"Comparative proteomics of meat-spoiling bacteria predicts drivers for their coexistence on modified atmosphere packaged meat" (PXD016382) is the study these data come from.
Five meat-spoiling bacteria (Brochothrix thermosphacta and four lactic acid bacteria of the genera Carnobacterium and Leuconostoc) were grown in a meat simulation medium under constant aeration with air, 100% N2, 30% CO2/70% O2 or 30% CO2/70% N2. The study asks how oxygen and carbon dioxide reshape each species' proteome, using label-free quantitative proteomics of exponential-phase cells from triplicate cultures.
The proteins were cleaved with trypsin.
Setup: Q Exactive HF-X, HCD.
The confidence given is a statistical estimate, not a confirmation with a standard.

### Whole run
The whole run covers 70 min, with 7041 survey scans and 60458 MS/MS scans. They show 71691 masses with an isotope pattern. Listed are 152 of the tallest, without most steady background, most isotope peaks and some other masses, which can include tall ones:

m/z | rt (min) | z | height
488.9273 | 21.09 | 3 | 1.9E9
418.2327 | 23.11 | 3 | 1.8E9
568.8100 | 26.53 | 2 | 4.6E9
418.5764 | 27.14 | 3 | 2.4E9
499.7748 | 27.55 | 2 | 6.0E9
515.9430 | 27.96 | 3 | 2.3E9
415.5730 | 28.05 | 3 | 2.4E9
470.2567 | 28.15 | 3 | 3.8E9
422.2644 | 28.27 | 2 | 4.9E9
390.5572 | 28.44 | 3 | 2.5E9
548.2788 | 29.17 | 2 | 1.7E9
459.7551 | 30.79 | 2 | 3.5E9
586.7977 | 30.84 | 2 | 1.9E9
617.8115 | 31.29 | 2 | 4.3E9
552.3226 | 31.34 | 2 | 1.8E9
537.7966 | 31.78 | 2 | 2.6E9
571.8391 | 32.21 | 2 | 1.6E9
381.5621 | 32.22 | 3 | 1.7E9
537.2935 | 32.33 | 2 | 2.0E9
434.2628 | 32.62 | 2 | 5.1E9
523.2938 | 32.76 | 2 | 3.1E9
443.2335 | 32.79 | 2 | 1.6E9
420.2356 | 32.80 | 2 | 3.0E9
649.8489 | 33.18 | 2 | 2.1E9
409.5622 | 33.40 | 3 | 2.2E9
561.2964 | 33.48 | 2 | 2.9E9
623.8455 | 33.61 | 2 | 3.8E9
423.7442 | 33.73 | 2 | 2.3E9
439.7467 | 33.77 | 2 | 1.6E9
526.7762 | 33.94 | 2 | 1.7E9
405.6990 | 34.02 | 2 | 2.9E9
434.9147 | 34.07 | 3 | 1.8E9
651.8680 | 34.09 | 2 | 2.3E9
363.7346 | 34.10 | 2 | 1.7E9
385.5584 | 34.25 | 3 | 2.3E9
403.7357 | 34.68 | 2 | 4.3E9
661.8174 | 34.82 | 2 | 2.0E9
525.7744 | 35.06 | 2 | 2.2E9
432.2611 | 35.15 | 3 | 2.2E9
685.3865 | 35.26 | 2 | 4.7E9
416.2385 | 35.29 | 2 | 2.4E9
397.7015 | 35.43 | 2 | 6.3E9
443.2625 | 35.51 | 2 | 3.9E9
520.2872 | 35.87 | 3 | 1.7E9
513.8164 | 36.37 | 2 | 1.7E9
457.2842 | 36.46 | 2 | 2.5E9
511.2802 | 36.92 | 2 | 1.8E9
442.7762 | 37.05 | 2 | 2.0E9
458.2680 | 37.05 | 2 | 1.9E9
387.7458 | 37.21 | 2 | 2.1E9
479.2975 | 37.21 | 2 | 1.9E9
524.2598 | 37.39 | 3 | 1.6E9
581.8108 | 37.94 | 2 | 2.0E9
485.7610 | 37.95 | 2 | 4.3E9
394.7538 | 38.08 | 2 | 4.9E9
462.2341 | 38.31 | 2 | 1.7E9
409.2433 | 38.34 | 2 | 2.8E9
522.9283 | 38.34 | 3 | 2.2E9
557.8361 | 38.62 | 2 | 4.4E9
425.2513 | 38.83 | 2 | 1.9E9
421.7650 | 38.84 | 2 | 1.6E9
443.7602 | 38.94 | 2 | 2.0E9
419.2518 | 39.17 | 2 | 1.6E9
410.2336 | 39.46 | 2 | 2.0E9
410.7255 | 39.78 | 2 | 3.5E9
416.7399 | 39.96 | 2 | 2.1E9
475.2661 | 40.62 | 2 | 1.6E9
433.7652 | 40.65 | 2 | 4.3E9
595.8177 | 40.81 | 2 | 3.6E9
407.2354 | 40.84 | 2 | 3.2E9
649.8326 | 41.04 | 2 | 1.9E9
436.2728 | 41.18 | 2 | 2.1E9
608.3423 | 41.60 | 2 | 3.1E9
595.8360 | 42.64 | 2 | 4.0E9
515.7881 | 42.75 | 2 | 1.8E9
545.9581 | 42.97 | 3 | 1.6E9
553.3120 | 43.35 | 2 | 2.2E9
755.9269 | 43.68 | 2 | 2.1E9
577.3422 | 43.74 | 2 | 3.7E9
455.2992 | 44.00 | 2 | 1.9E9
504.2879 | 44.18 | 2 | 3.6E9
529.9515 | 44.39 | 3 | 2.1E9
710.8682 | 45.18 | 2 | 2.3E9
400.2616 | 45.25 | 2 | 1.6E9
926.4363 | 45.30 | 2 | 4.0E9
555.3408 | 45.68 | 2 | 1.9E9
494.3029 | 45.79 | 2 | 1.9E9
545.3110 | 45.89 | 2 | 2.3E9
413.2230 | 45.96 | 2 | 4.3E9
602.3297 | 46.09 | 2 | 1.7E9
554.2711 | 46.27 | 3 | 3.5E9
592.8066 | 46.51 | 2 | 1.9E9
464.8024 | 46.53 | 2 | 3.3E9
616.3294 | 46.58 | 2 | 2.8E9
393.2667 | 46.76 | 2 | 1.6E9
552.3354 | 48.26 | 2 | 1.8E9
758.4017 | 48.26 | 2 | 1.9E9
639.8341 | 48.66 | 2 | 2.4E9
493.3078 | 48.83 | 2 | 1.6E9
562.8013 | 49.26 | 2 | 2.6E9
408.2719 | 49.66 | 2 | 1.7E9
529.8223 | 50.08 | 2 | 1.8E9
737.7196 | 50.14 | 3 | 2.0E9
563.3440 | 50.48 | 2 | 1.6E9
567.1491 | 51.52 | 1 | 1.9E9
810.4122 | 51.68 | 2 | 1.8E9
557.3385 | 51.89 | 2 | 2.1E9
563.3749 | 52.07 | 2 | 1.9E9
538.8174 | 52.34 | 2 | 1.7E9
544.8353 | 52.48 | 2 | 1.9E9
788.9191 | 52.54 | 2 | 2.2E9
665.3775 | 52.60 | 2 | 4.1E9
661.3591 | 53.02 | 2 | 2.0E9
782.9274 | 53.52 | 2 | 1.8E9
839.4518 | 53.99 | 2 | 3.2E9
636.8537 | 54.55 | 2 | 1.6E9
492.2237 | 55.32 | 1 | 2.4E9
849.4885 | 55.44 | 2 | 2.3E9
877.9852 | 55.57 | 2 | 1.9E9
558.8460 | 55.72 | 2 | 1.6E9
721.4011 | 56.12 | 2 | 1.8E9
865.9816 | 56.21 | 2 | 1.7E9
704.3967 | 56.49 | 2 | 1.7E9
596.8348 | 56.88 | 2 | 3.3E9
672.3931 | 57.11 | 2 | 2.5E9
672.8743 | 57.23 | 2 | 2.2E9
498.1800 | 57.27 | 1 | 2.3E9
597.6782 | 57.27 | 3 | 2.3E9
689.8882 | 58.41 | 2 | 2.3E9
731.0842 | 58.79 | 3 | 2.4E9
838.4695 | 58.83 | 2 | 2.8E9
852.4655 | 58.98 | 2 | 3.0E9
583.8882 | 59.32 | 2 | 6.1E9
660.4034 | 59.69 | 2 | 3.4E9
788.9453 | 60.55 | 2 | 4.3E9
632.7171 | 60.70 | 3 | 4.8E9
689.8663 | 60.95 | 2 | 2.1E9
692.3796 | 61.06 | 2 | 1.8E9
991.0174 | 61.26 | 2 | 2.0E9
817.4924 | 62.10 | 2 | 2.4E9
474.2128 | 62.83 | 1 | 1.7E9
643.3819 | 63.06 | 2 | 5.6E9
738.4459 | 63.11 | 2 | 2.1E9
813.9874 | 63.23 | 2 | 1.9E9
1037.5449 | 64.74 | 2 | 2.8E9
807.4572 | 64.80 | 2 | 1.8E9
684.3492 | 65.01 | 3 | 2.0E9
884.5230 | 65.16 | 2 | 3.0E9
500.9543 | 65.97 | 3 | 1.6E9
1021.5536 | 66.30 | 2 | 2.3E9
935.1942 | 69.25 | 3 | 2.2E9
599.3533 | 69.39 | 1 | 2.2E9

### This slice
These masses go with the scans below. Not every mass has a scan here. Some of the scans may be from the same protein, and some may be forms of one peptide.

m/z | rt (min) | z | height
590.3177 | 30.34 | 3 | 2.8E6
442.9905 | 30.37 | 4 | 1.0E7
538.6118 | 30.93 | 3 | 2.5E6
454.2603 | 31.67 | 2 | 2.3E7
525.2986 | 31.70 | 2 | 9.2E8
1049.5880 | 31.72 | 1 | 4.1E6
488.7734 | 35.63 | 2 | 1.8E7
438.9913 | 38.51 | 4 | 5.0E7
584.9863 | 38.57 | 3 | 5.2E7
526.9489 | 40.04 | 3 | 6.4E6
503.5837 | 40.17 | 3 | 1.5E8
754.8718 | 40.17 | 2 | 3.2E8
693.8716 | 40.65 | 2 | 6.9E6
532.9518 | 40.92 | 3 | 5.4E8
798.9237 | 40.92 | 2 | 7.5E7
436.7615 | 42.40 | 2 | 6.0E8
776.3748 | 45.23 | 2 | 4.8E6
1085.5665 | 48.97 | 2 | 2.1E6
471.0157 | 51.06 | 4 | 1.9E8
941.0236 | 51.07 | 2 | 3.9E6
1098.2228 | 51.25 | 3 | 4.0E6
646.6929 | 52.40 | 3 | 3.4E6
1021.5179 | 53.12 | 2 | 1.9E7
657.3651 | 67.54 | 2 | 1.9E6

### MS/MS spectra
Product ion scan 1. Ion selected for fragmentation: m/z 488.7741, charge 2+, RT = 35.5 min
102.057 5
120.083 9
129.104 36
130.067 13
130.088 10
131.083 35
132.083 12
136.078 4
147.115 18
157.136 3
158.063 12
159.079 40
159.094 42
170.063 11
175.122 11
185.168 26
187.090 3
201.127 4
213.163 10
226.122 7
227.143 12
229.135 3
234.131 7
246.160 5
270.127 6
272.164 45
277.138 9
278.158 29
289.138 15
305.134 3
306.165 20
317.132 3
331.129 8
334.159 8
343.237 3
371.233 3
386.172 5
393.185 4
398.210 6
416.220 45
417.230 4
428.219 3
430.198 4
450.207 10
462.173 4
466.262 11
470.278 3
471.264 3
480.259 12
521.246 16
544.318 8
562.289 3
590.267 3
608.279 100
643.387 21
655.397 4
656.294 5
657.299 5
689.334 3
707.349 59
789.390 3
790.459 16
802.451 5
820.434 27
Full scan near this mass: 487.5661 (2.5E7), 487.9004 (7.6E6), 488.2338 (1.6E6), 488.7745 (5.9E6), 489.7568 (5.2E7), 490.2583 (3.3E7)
Ion assignments:
- y1+, 147.115
- y4+, 416.220
- y5+, 544.318
- y6+, 643.387
- y7+, 790.459
- b2+, 334.159
- y1-H2O+, 129.104
- y1-NH3+, 130.088
- y4-H2O+, 398.210
- b4-H2O++, 272.164
- a2+, 306.165
- parent-NH3++, 480.259
- immonium F, 120.083
- immonium W, 159.094
Suggested sequence: WFVKPGDK (prob. 99%)
Source protein: Dihydrolipoamide acetyltransferase component of pyruvate dehydrogenase complex (pdhC, A0A2X0S2Z0)
Probably co-isolated: SALVSAGDMK, charge 2, m/z 489.76; its peaks: b2+ 159.079, y2+ 278.158, b4+ 371.233, y3+ 393.185, y4+ 450.207, y5+ 521.246, y6+ 608.279, y7+ 707.349, y8+ 820.434

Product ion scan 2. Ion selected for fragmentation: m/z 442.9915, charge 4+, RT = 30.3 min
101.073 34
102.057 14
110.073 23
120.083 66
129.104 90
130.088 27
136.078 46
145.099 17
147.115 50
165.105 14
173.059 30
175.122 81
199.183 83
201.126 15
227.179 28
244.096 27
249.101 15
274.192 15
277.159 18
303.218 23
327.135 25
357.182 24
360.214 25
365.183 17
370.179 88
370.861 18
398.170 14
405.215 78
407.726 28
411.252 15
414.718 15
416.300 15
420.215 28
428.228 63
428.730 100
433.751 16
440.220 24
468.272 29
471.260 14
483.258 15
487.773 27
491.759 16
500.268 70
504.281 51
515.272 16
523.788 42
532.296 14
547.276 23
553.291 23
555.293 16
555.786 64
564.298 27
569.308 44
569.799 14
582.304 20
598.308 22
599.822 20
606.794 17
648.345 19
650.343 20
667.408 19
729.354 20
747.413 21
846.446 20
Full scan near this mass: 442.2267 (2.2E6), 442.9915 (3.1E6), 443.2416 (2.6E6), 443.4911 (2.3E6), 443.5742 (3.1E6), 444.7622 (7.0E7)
Ion assignments:
- y1+, 175.122
- y2+, 303.218
- y3+, 416.300
- y5+, 667.408
- y6++, 407.726
- y8++, 500.268
- y9++, 564.298
- y10++, 599.822
- y11++, 650.343
- y15++++, 414.718
- b2+, 227.179
- y8-NH3++, 491.759
- y9-CH4SO++, 532.296
- y9-NH3++, 555.786
- a2+, 199.183
- internal DGA, 244.096
- internal IDGA, 357.182
- immonium Q, 101.073
- immonium H, 110.073
Suggested sequence: IIDGATAQNAM[Oxidation]NHIKR (prob. 99%)
Source protein: Dihydrolipoamide acetyltransferase component of pyruvate dehydrogenase complex (pdhC, A0A2X0S2Z0)

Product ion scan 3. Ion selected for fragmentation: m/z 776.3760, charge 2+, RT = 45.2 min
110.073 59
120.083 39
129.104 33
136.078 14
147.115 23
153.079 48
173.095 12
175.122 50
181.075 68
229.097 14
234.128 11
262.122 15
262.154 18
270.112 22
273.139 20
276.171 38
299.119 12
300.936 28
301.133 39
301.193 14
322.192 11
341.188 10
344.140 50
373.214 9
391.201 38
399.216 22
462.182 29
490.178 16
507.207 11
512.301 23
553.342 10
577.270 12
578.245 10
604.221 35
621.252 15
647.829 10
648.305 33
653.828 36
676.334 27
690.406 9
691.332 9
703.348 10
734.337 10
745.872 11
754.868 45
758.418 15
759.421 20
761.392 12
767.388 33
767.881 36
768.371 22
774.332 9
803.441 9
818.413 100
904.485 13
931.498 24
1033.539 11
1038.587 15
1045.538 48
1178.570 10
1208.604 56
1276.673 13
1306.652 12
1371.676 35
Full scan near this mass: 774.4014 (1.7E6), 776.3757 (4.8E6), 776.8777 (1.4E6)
Ion assignments:
- y1+, 175.122
- y3+, 391.201
- y5+, 577.270
- y6+, 648.305
- y7+, 761.392
- y8+, 818.413
- y9+, 931.498
- y10+, 1045.538
- y11+, 1208.604
- y12+, 1371.676
- b1+, 181.075
- b2+, 344.140
- b3+, 507.207
- b4+, 621.252
- b5+, 734.337
- b4-NH3+, 604.221
- b6-NH3+, 774.332
- a1+, 153.079
- immonium H, 110.073
- immonium Y, 136.078
Suggested sequence: [Carbamyl]-HYYNIGIAADTDR (prob. 90%)
Source protein: Dihydrolipoamide acetyltransferase component of pyruvate dehydrogenase complex (pdhC, A0A2X0S2Z0)

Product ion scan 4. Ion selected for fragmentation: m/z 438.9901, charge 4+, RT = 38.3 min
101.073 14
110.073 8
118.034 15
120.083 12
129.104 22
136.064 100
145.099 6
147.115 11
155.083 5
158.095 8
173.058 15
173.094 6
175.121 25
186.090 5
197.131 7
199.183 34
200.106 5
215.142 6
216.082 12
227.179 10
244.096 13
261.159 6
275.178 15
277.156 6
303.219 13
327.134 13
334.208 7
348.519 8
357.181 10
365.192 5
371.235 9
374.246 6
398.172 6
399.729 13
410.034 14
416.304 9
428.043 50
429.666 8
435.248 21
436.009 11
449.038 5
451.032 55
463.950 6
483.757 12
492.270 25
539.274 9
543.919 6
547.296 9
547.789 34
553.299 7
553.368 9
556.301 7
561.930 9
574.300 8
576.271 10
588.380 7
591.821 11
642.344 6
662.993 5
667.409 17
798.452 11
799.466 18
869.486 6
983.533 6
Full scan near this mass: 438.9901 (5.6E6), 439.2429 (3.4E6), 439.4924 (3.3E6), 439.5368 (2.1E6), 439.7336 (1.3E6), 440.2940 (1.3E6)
Against scan 2, the neutral mass is about 16.01 Da lighter. Shared peaks include that scan's b2+, y1+, y2+, y3+ and y5+. Moved by the same mass, divided by the ion's charge: that scan's y6++ to 399.729, y8++ to 492.270, y9++ to 556.301, y10++ to 591.821.
Ion assignments:
- y1+, 175.121
- y2+, 303.219
- y3+, 416.304
- y4+, 553.368
- y5+, 667.409
- y5++, 334.208
- y6+, 798.452
- y6++, 399.729
- y7+, 869.486
- y7++, 435.248
- y8+, 983.533
- y8++, 492.270
- y9++, 556.301
- y10++, 591.821
- y15+++, 547.296
- b2+, 227.179
- y1-NH3+, 158.095
- y8-NH3++, 483.757
- y9-NH3++, 547.789
- a2+, 199.183
- internal DGA, 244.096
- internal IDGA, 357.181
- immonium Q, 101.073
- immonium H, 110.073
Suggested sequence: IIDGATAQNAMNHIKR (prob. 99%)
Source protein: Dihydrolipoamide acetyltransferase component of pyruvate dehydrogenase complex (pdhC, A0A2X0S2Z0)

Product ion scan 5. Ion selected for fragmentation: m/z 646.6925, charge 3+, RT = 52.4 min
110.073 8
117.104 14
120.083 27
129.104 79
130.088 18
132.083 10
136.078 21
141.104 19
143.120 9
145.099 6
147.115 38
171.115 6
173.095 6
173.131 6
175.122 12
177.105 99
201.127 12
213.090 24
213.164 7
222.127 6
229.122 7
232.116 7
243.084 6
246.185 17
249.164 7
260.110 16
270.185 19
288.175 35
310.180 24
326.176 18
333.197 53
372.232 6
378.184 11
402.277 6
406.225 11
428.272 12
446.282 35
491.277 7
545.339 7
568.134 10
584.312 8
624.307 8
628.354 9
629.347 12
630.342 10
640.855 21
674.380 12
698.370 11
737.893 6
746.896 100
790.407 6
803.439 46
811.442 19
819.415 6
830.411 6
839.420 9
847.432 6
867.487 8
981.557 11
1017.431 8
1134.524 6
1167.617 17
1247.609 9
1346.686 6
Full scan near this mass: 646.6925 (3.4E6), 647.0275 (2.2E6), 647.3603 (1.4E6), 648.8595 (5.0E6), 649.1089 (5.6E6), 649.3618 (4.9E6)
Ion assignments:
- y1+, 147.115
- y2+, 246.185
- y5+, 545.339
- y6+, 674.380
- y7+, 811.442
- y7++, 406.225
- y9+, 981.557
- y9++, 491.277
- y11+, 1167.617
- y11++, 584.312
- y12++, 640.855
- y13++, 698.370
- y14++, 746.896
- y15++, 803.439
- y16++, 867.487
- b2+, 333.197
- b3+, 446.282
- b14++, 790.407
- y1-H2O+, 129.104
- y1-NH3+, 130.088
- y14-H2O++, 737.893
- b3-H2O+, 428.272
- a1+, 177.105
- internal IG-CO, 143.120
- internal IG, 171.115
- internal DI-CO, 201.127
- internal PD, 213.090
- internal IV, 213.164
- internal DI, 229.122
- internal LPD, 326.176
- immonium H, 110.073
- immonium F, 120.083
Suggested sequence: [Carbamidomethyl]-FKLPDIGEGIHEGEIVK (prob. 85%) / another sequence or form (prob. 15%)
Source protein: Dihydrolipoamide acetyltransferase component of pyruvate dehydrogenase complex (pdhC, A0A2X0S2Z0)

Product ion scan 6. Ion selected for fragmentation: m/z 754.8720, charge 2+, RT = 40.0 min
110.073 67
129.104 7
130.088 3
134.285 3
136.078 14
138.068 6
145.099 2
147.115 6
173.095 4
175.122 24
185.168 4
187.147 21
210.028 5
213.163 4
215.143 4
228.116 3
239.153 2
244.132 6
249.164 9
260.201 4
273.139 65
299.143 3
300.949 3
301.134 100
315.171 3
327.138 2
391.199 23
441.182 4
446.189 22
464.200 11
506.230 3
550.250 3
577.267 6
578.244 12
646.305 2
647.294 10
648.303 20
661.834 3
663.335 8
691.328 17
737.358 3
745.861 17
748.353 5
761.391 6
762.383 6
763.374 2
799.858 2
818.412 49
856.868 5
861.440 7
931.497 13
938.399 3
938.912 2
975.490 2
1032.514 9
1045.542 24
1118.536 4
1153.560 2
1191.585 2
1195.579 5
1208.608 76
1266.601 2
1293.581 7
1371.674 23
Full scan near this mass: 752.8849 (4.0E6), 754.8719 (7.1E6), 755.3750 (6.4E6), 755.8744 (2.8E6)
Relative to scan 3, this peptide measures about 43.01 Da lighter. Shared peaks include scan 3's y5+, y6+, y7+, y8+, y9+, y10+, y11+ and y12+. Moved by the same mass: that scan's b2+ to 301.134, b3+ to 464.200, b4+ to 578.244, b5+ to 691.328.
Ion assignments:
- y1+, 175.122
- y3+, 391.199
- y4+, 506.230
- y5+, 577.267
- y6+, 648.303
- y7+, 761.391
- y8+, 818.412
- y9+, 931.497
- y10+, 1045.542
- y11+, 1208.608
- y12+, 1371.674
- b2+, 301.134
- b3+, 464.200
- b4+, 578.244
- b5+, 691.328
- b6+, 748.353
- b7+, 861.440
- b10+, 1118.536
- y11-NH3+, 1191.585
- b3-H2O+, 446.189
- a2+, 273.139
- a4+, 550.250
- a5+, 663.335
- parent-H2O++, 745.861
- internal YY-CO, 299.143
- internal YY, 327.138
- internal YYN, 441.182
- immonium H, 110.073
- immonium Y, 136.078
Suggested sequence: HYYNIGIAADTDR (prob. 99%)
Source protein: Dihydrolipoamide acetyltransferase component of pyruvate dehydrogenase complex (pdhC, A0A2X0S2Z0)

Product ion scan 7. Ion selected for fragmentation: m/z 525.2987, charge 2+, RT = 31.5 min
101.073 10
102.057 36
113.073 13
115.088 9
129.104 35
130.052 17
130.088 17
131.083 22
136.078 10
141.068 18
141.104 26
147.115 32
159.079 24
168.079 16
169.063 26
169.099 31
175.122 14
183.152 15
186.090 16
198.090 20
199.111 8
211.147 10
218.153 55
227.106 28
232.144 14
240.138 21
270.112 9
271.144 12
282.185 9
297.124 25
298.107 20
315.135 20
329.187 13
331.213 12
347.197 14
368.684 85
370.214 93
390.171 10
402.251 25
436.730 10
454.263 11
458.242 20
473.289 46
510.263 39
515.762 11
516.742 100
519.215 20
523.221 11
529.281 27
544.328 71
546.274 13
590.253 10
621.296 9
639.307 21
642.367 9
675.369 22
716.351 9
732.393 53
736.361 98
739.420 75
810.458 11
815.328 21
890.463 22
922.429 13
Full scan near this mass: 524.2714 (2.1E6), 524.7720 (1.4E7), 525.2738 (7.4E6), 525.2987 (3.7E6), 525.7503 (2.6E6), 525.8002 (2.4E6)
Ion assignments:
- y1+, 175.122
- y4+, 458.242
- y5+, 529.281
- y6+, 642.367
- y7+, 739.420
- y7++, 370.214
- y8+, 810.458
- y9++, 454.263
- b3+, 240.138
- a2+, 115.088
- immonium E, 102.057
Suggested sequence: AAPAPIAPGER (prob. 99%)
Source protein: Dihydrolipoamide acetyltransferase component of pyruvate dehydrogenase complex (pdhC, A0A2X0S2Z0)
Probably co-isolated: GTGTGMAAAVGR, charge 2, m/z 524.77; its peaks: b2+ 159.079, y2+ 232.144, y3+ 331.213, y4+ 402.251, y5+ 473.289, y6+ 544.328, y7+ 675.369, y8+ 732.393, y10+ 890.463

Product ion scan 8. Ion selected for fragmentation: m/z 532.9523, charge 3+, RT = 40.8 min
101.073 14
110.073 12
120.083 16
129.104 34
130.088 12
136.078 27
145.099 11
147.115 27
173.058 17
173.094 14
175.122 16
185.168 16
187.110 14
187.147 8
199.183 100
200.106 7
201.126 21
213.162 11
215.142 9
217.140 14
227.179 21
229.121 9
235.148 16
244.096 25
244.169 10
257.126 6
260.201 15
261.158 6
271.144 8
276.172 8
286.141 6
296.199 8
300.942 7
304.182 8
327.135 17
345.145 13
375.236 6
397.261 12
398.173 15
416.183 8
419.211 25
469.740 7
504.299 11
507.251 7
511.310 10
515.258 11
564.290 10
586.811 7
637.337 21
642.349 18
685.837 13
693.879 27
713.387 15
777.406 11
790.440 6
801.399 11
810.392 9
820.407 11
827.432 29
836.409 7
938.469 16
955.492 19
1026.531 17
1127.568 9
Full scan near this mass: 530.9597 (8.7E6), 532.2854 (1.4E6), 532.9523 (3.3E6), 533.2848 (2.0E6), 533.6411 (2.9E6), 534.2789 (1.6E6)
Against scan 4, this peptide measures about 156.10 Da lighter. The peaks in common include that scan's b2+. Moved by the same mass: scan 4's y3+ to 260.201 (y2+ here), y4+ to 397.261 (y3+ here), y5+ to 511.310 (y4+ here), y7+ to 713.387 (y6+ here), y8+ to 827.432 (y7+ here).
Ion assignments:
- y1+, 147.115
- y2+, 260.201
- y3+, 397.261
- y4+, 511.310
- y6+, 713.387
- y7+, 827.432
- y9+, 1026.531
- y10+, 1127.568
- y10++, 564.290
- y13++, 685.837
- b2+, 227.179
- b7+, 642.349
- b10+, 955.492
- y1-H2O+, 129.104
- y1-NH3+, 130.088
- y8-NH3++, 469.740
- b10-NH3+, 938.469
- a2+, 199.183
- internal DGA, 244.096
- internal DGAT, 345.145
- immonium Q, 101.073
- immonium H, 110.073
Suggested sequence: IIDGATAQNAMNHIK (prob. 99%)
Source protein: Dihydrolipoamide acetyltransferase component of pyruvate dehydrogenase complex (pdhC, A0A2X0S2Z0)

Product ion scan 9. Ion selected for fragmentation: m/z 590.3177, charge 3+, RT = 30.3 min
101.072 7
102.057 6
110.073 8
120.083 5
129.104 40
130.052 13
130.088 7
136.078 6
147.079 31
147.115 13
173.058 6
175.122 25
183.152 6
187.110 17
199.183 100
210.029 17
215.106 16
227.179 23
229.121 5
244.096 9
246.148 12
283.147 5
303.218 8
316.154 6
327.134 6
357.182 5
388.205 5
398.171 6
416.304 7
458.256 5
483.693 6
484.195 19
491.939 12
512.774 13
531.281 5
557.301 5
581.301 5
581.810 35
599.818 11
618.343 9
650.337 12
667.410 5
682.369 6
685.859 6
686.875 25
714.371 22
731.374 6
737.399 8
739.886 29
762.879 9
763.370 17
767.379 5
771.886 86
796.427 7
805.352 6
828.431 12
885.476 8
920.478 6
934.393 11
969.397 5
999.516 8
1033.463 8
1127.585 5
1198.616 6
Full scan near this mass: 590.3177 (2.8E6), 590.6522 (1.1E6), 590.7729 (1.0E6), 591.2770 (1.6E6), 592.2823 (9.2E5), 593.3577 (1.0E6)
The same neutral mass as scan 2, in a different charge state and at about the same time. Shared peaks include that scan's b2+, y1+, y2+, y3+, y5+, y10++ and y11++.
Ion assignments:
- y1+, 175.122
- y2+, 303.218
- y3+, 416.304
- y5+, 667.410
- y7+, 885.476
- y8+, 999.516
- y9+, 1127.585
- y10+, 1198.616
- y10++, 599.818
- y11++, 650.337
- y12++, 685.859
- y13++, 714.371
- y14++, 771.886
- y15++, 828.431
- b2+, 227.179
- y11-CH4SO++, 618.343
- y13-CH4SO++, 682.369
- y14-CH4SO++, 739.886
- y14-H2O++, 762.879
- y14-NH3++, 763.370
- y15-CH4SO++, 796.427
- a2+, 199.183
- internal DG, 173.058
- internal ID, 229.121
- internal DGA, 244.096
- internal IDGA, 357.182
- immonium Q, 101.072
- immonium H, 110.073
Suggested sequence: IIDGATAQNAM[Oxidation]NHIKR (prob. 99%)
Source protein: Dihydrolipoamide acetyltransferase component of pyruvate dehydrogenase complex (pdhC, A0A2X0S2Z0)

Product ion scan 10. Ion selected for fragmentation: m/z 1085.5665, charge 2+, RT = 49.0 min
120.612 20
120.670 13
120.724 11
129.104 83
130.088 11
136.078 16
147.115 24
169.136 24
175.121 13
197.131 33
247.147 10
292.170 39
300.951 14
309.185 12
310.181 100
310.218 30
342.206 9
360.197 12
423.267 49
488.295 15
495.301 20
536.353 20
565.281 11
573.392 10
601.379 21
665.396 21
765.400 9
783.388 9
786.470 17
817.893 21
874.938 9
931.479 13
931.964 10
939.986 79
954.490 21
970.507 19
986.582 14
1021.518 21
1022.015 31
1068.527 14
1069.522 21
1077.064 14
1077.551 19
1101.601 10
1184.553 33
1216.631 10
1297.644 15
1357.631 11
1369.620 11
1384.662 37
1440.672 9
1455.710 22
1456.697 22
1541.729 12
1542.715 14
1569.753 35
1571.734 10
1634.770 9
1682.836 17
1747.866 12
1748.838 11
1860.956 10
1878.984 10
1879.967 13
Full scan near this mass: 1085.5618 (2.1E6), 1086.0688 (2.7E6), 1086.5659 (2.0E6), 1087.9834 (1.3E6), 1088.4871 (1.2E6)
Ion assignments:
- y1+, 147.115
- y2+, 310.181
- y3+, 423.267
- y4+, 536.353
- y5+, 665.396
- y8+, 954.490
- y9+, 1069.522
- y10+, 1184.553
- y11+, 1297.644
- y12+, 1384.662
- y13+, 1455.710
- y14+, 1569.753
- y15+, 1682.836
- y17++, 939.986
- y18++, 1021.518
- b2+, 292.170
- b4+, 488.295
- b5+, 601.379
- b7+, 786.470
- b9+, 986.582
- b10+, 1101.601
- b11+, 1216.631
- b15+, 1634.770
- b15++, 817.893
- b16+, 1747.866
- b17+, 1860.956
- y1-H2O+, 129.104
- y1-NH3+, 130.088
- y17-NH3++, 931.479
- internal PV-CO, 169.136
- internal PV, 197.131
- internal PVL, 310.218
- internal YPV, 360.197
- internal PVLNA, 495.301
- immonium Y, 136.078
- y18++ M+1, 1022.015
Suggested sequence: KYPVLNASIDDSSDEIIYK (prob. 99%)
Source protein: Dihydrolipoamide acetyltransferase component of pyruvate dehydrogenase complex (pdhC, A0A2X0S2Z0)

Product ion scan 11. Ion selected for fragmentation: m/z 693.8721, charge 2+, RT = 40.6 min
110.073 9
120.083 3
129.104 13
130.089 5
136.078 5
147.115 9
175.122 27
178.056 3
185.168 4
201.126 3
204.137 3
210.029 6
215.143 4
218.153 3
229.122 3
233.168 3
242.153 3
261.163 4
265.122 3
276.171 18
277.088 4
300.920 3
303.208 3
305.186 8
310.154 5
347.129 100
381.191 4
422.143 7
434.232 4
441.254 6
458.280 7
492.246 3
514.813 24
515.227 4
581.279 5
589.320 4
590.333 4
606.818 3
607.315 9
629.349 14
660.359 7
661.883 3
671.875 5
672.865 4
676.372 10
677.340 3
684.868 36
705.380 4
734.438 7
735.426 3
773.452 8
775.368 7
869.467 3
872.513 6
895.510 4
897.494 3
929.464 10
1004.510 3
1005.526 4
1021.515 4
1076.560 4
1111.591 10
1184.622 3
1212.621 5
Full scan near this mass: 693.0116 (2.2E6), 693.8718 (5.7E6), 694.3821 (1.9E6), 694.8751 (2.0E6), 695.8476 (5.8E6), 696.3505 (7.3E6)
Ion assignments:
- y1+, 175.122
- y4+, 458.280
- y5+, 589.320
- y6+, 660.359
- y7+, 773.452
- y8+, 872.513
- y9++, 514.813
- y11++, 629.349
- b4+, 515.227
- b8+, 929.464
- b11+, 1212.621
- b11++, 606.818
- y4-NH3+, 441.254
- a11+, 1184.622
- parent-H2O++, 684.868
Suggested sequence: ENDRVIAMPSVR (prob. 99%)
Source protein: Dihydrolipoamide acetyltransferase component of pyruvate dehydrogenase complex (pdhC, A0A2X0S2Z0)

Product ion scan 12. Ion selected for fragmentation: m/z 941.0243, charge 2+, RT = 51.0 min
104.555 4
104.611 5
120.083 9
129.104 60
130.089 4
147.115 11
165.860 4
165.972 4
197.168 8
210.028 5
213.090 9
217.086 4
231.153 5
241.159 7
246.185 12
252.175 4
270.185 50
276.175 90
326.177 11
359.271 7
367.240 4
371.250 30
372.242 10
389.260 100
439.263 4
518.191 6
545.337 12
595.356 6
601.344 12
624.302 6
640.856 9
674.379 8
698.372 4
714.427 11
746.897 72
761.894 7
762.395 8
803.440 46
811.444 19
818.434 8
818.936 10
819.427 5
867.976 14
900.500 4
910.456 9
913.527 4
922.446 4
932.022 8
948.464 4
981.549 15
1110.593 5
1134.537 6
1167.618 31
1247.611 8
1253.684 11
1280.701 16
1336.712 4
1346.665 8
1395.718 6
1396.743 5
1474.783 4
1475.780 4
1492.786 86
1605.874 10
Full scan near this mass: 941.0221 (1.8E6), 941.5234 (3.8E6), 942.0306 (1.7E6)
Compared with scan 5, this peptide measures about 57.02 Da lighter. Recurring here: that scan's y6+, y7+, y9+, y11+, y12++, y13++, y14++ and y15++. Moved by the same mass, divided by the ion's charge: scan 5's b2+ to 276.175, b3+ to 389.260, b14++ to 761.894.
Ion assignments:
- y1+, 147.115
- y2+, 246.185
- y3+, 359.271
- y5+, 545.337
- y6+, 674.379
- y7+, 811.444
- y9+, 981.549
- y10+, 1110.593
- y11+, 1167.618
- y12+, 1280.701
- y12++, 640.856
- y13++, 698.372
- y14+, 1492.786
- y14++, 746.897
- y15+, 1605.874
- y15++, 803.440
- b2+, 276.175
- b3+, 389.260
- b5+, 601.344
- b6+, 714.427
- b8+, 900.500
- b12+, 1336.712
- b14++, 761.894
- b15++, 818.434
- b16++, 867.976
- y1-H2O+, 129.104
- y1-NH3+, 130.089
- y14-H2O+, 1474.783
- b3-H2O+, 371.250
- parent-H2O++, 932.022
- internal PD, 213.090
- internal LPD, 326.177
- internal LPDI, 439.263
- immonium F, 120.083
- b14++ M+1, 762.395
- b15++ M+1, 818.936
- y14-H2O+ M+1, 1475.780
Suggested sequence: FKLPDIGEGIHEGEIVK (prob. 99%)
Source protein: Dihydrolipoamide acetyltransferase component of pyruvate dehydrogenase complex (pdhC, A0A2X0S2Z0)

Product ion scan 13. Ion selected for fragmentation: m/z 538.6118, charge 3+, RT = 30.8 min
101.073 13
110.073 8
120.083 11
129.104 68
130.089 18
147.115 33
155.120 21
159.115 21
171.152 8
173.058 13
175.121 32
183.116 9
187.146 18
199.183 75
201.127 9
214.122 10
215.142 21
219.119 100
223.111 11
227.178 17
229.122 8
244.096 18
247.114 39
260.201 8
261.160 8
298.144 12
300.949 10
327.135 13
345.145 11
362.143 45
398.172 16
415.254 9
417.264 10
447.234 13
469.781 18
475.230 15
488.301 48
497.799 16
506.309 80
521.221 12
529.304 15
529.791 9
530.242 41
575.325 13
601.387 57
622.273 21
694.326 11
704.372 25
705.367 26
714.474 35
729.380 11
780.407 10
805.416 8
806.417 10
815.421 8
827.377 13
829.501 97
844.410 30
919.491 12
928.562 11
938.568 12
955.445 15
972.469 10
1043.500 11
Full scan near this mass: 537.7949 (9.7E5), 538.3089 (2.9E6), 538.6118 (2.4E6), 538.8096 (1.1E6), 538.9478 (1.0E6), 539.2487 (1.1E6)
Relative to scan 8, the neutral mass is about 16.98 Da heavier. The peaks in common include scan 8's b2+, y1+ and y2+. Shifted by that mass, divided by the ion's charge: that scan's y7+ to 844.410, y9+ to 1043.500, y13++ to 694.326.
Ion assignments:
- y1+, 147.115
- y2+, 260.201
- y6+, 729.380
- y7+, 844.410
- y8+, 972.469
- y9+, 1043.500
- y13++, 694.326
- b2+, 227.178
- y1-H2O+, 129.104
- y1-NH3+, 130.089
- y7-CH4SO+, 780.407
- y7-NH3+, 827.377
- y8-NH3+, 955.445
- a2+, 199.183
- immonium Q, 101.073
- immonium H, 110.073
Suggested sequence: IIDGATAQN[Deamidated]AM[Oxidation]NHIK (prob. 75%) / IIDGATAQNAM[Oxidation]N[Deamidated]HIK (prob. 20%)
The peaks do not settle the modification site.
Source protein: Dihydrolipoamide acetyltransferase component of pyruvate dehydrogenase complex (pdhC, A0A2X0S2Z0)

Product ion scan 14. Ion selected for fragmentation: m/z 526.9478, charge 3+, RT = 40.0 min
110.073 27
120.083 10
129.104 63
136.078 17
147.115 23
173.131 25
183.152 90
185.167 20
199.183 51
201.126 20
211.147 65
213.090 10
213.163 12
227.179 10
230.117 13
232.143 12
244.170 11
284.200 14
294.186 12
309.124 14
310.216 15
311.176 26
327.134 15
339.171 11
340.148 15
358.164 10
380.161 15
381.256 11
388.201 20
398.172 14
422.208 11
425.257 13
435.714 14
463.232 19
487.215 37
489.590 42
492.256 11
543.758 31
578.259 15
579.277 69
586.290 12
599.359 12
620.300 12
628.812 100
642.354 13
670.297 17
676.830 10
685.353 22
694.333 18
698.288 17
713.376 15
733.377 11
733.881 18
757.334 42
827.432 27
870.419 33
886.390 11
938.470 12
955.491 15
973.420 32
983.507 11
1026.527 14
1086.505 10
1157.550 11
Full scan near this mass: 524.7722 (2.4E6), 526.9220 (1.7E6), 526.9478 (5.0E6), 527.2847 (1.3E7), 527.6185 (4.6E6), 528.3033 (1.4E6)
Ion assignments:
- y1+, 147.115
- y5+, 642.354
- y6+, 713.376
- y7+, 827.432
- y8+, 955.491
- y9+, 1026.527
- y13++, 676.830
- y14++, 733.377
- b2+, 227.179
- y1-H2O+, 129.104
- y8-NH3+, 938.470
- a2+, 199.183
- immonium H, 110.073
- y14++ M+1, 733.881
Suggested sequence: IID[Dehydrated]GATAQNAMNHIK (prob. 20%) / IIDGAT[Dehydrated]AQNAMNHIK (prob. 15%) / another sequence or form (prob. 65%)
The peaks do not settle the modification site.
Source protein: Dihydrolipoamide acetyltransferase component of pyruvate dehydrogenase complex (pdhC, A0A2X0S2Z0), if the peptide is right

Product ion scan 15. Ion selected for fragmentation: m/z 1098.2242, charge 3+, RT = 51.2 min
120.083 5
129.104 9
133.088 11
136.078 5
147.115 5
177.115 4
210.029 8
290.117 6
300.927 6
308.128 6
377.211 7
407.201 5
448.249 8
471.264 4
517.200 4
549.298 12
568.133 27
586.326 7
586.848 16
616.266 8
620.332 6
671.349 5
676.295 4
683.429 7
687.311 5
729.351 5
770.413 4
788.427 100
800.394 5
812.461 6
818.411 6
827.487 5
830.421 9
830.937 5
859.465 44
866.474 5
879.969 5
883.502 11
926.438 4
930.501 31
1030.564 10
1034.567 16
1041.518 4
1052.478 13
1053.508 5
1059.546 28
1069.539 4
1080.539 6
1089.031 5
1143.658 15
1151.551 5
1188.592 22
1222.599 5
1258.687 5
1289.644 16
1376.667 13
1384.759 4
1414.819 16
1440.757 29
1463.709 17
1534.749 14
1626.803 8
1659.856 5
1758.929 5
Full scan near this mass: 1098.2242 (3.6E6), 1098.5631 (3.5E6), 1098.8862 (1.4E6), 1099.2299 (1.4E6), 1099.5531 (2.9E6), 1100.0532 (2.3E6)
Ion assignments:
- y1+, 147.115
- y3+, 377.211
- y4+, 448.249
- y5+, 549.298
- y6+, 620.332
- y8+, 788.427
- y9+, 859.465
- y10+, 930.501
- y11+, 1059.546
- y12+, 1188.592
- y13+, 1289.644
- y14+, 1376.667
- y15+, 1463.709
- y16+, 1534.749
- b7+, 812.461
- b8+, 883.502
- b9+, 1030.564
- b10+, 1143.658
- b11+, 1258.687
- b16+, 1659.856
- b16++, 830.421
- b17+, 1758.929
- b17++, 879.969
- y1-H2O+, 129.104
- y8-H2O+, 770.413
- b8-NH3+, 866.474
- internal KENV, 471.264
- immonium F, 120.083
Suggested sequence: VLKENVEAFLN[Deamidated]GDSAAVASSTEEAAPAATATEK (prob. 98%)
Source protein: Dihydrolipoamide acetyltransferase component of pyruvate dehydrogenase complex (pdhC, A0A2X0S2Z0)

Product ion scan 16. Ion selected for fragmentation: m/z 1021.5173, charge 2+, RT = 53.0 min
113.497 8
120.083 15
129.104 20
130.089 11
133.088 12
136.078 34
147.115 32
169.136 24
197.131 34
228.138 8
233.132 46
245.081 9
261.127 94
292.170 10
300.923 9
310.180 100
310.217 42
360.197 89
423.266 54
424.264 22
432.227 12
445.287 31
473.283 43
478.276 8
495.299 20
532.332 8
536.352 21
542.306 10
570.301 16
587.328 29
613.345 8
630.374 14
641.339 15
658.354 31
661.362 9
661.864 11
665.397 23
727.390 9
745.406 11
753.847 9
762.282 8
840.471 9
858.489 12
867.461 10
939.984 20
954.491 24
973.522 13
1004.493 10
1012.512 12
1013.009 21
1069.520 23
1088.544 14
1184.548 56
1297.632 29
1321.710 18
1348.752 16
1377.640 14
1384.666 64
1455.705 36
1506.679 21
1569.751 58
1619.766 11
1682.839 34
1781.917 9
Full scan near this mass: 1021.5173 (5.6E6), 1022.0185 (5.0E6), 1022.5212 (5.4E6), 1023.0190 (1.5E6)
Relative to scan 10, the neutral mass is about 128.10 Da lighter. Recurring here: scan 10's y9+, y10+, y11+, y12+, y13+, y14+, y15+ and y17++. Moved by the same mass: scan 10's b4+ to 360.197 (b3+ here), b5+ to 473.283 (b4+ here), b9+ to 858.489 (b8+ here), b11+ to 1088.544 (b10+ here), b15+ to 1506.679 (b14+ here).
Ion assignments:
- y1+, 147.115
- y2+, 310.180
- y3+, 423.266
- y4+, 536.352
- y5+, 665.397
- y7+, 867.461
- y8+, 954.491
- y9+, 1069.520
- y10+, 1184.548
- y11+, 1297.632
- y12+, 1384.666
- y13+, 1455.705
- y14+, 1569.751
- y15+, 1682.839
- y16+, 1781.917
- y17++, 939.984
- b2+, 261.127
- b3+, 360.197
- b4+, 473.283
- b5+, 587.328
- b8+, 858.489
- b10+, 1088.544
- b13+, 1377.640
- b14+, 1506.679
- b15+, 1619.766
- y1-H2O+, 129.104
- y1-NH3+, 130.089
- y2-H2O+, 292.170
- b5-NH3+, 570.301
- b6-NH3+, 641.339
- b7-H2O+, 727.390
- b8-H2O+, 840.471
- a2+, 233.132
- a4+, 445.287
- parent-H2O++, 1012.512
- parent-NH3++, 1013.009
- internal PV-CO, 169.136
- internal PV, 197.131
- internal LN, 228.138
- internal DE, 245.081
- internal PVL, 310.217
- internal PVLN, 424.264
- internal PVLNA, 495.299
- immonium Y, 136.078
Suggested sequence: YPVLNASIDDSSDEIIYK (prob. 99%)
Source protein: Dihydrolipoamide acetyltransferase component of pyruvate dehydrogenase complex (pdhC, A0A2X0S2Z0)

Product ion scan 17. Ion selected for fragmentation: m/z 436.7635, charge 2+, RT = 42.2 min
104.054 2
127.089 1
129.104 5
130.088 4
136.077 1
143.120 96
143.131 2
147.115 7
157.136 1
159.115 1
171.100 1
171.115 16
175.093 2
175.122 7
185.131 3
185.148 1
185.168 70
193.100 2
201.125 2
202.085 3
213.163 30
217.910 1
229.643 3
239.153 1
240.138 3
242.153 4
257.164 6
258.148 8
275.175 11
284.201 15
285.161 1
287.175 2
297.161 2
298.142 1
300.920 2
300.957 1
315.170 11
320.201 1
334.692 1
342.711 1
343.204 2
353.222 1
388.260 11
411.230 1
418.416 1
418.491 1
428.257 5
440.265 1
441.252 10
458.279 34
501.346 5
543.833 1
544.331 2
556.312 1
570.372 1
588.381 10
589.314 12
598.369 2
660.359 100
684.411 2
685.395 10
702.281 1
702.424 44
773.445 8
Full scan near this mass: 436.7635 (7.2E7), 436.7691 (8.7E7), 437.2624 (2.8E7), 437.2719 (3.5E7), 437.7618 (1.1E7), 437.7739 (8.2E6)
Relative to scan 11, this peptide measures about 514.22 Da lighter. Recurring here: scan 11's y1+, y4+, y6+ and y7+.
Ion assignments:
- y1+, 175.122
- y4+, 458.279
- y4++, 229.643
- y6+, 660.359
- y7+, 773.445
- b2+, 213.163
- b3+, 284.201
- y2-NH3+, 257.164
- y4-H2O+, 440.265
- y4-NH3+, 441.252
- a2+, 185.168
- internal IA-CO, 157.136
- internal IA, 185.131
- immonium M, 104.054
Suggested sequence: VIAMPSVR (prob. 95%)
Source protein: Dihydrolipoamide acetyltransferase component of pyruvate dehydrogenase complex (pdhC, A0A2X0S2Z0)
Probably co-isolated: GINSLLQK, charge 2, m/z 436.77; its peaks: y1+ 147.115, b2+ 171.115, y2+ 275.175, b3+ 285.161, y3+ 388.260, y4+ 501.346, y5+ 588.381, y6+ 702.424

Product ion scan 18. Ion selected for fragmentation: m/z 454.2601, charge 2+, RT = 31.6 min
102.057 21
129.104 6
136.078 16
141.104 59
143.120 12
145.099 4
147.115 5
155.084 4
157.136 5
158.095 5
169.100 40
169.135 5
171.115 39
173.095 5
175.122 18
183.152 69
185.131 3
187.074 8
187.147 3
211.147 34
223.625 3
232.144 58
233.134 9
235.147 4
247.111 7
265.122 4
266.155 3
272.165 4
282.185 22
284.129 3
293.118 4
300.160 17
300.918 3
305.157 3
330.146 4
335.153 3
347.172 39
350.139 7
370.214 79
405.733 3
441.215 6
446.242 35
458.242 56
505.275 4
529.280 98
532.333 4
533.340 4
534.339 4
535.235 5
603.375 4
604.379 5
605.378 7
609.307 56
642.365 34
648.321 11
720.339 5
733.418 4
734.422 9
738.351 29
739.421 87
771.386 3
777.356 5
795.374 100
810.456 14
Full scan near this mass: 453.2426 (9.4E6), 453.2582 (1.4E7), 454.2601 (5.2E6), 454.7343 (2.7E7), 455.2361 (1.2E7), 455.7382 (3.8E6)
Compared with scan 7, this peptide measures about 142.08 Da lighter. The two peak together, so the shorter may have broken off the longer in the ion source. Recurring here: that scan's y1+, y4+, y5+, y6+, y7+, y7++ and y8+.
Ion assignments:
- y1+, 175.122
- y4+, 458.242
- y5+, 529.280
- y6+, 642.365
- y7+, 739.421
- y7++, 370.214
- y8+, 810.456
- y8++, 405.733
- b2+, 169.100
- b3+, 266.155
- y1-NH3+, 158.095
- y4-NH3+, 441.215
- a2+, 141.104
- internal PG, 155.084
- internal IA-CO, 157.136
- internal PI-CO, 183.152
- internal IA, 185.131
- internal GE, 187.074
- internal PI, 211.147
- internal API, 282.185
- internal PGE, 284.129
- immonium E, 102.057
Suggested sequence: PAPIAPGER (prob. 99%)
Source protein: Dihydrolipoamide acetyltransferase component of pyruvate dehydrogenase complex (pdhC, A0A2X0S2Z0)

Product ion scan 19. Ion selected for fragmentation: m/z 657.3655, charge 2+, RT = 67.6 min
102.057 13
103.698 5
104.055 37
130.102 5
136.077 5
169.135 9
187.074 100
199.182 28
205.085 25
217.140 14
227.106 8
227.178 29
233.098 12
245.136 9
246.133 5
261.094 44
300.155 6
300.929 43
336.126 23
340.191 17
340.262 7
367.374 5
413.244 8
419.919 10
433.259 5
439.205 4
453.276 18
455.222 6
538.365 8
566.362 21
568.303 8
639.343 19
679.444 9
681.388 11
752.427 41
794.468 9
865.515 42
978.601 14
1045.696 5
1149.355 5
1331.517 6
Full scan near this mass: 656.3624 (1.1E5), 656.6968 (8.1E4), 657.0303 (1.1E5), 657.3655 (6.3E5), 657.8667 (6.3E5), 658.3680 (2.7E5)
Ion assignments:
- y2+, 205.085
- y3+, 336.126
- b2+, 227.178
- b4+, 413.244
- b6+, 639.343
- b7+, 752.427
- b8+, 865.515
- b9+, 978.601
- y2-H2O+, 187.074
- a2+, 199.182
- internal LM-CO, 217.140
- internal PE, 227.106
- internal ME-CO, 233.098
- internal LM, 245.136
- internal ME, 261.094
- internal PEL, 340.191
- internal LLL, 340.262
- internal PELL, 453.276
- internal DPEL, 455.222
- internal PELLL, 566.362
- immonium E, 102.057
- immonium M, 104.055
Suggested sequence: LLADPELLLMEG (prob. 99%)
Source protein: Dihydrolipoamide acetyltransferase component of pyruvate dehydrogenase complex (pdhC, A0A2X0S2Z0)

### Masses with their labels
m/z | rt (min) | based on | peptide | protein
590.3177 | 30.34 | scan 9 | IIDGATAQNAM[Oxidation]NHIKR | pdhC
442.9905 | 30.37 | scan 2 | IIDGATAQNAM[Oxidation]NHIKR | pdhC
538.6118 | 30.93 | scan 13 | IIDGATAQN[Deamidated]AM[Oxidation]NHIK (site uncertain) | pdhC
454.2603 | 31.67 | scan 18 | PAPIAPGER | pdhC
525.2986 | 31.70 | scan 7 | AAPAPIAPGER | pdhC
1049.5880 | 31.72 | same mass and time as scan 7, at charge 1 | AAPAPIAPGER | pdhC
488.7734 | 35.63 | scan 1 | WFVKPGDK | pdhC
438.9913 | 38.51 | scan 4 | IIDGATAQNAMNHIKR | pdhC
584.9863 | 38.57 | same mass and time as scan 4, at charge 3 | IIDGATAQNAMNHIKR | pdhC
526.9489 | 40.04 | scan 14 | IID[Dehydrated]GATAQNAMNHIK (only a guess) | pdhC, if the peptide is right
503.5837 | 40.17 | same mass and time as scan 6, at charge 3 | HYYNIGIAADTDR | pdhC
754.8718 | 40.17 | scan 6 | HYYNIGIAADTDR | pdhC
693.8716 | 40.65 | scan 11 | ENDRVIAMPSVR | pdhC
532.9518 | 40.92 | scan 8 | IIDGATAQNAMNHIK | pdhC
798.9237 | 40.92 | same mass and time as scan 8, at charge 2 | IIDGATAQNAMNHIK | pdhC
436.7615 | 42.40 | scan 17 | VIAMPSVR | pdhC
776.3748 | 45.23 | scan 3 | [Carbamyl]-HYYNIGIAADTDR | pdhC
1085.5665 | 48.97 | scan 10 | KYPVLNASIDDSSDEIIYK | pdhC
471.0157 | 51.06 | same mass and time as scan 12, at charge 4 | FKLPDIGEGIHEGEIVK | pdhC
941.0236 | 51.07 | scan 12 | FKLPDIGEGIHEGEIVK | pdhC
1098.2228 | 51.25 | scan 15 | VLKENVEAFLN[Deamidated]GDSAAVASSTEEAAPAATATEK | pdhC
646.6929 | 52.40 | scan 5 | [Carbamidomethyl]-FKLPDIGEGIHEGEIVK | pdhC
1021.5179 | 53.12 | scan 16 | YPVLNASIDDSSDEIIYK | pdhC
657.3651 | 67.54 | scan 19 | LLADPELLLMEG | pdhC

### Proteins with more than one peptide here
- Scans 1, 2, 3, 4, 5, 6, 7, 8, 9, 10, 11, 12, 13, 15, 16, 17, 18 and 19: 13 peptides of Dihydrolipoamide acetyltransferase component of pyruvate dehydrogenase complex (pdhC, A0A2X0S2Z0). These scans cover residues 5-29, 132-143, 165-208, 280-311 and 412-439 of its 439 residues. Scan 14 may belong here too.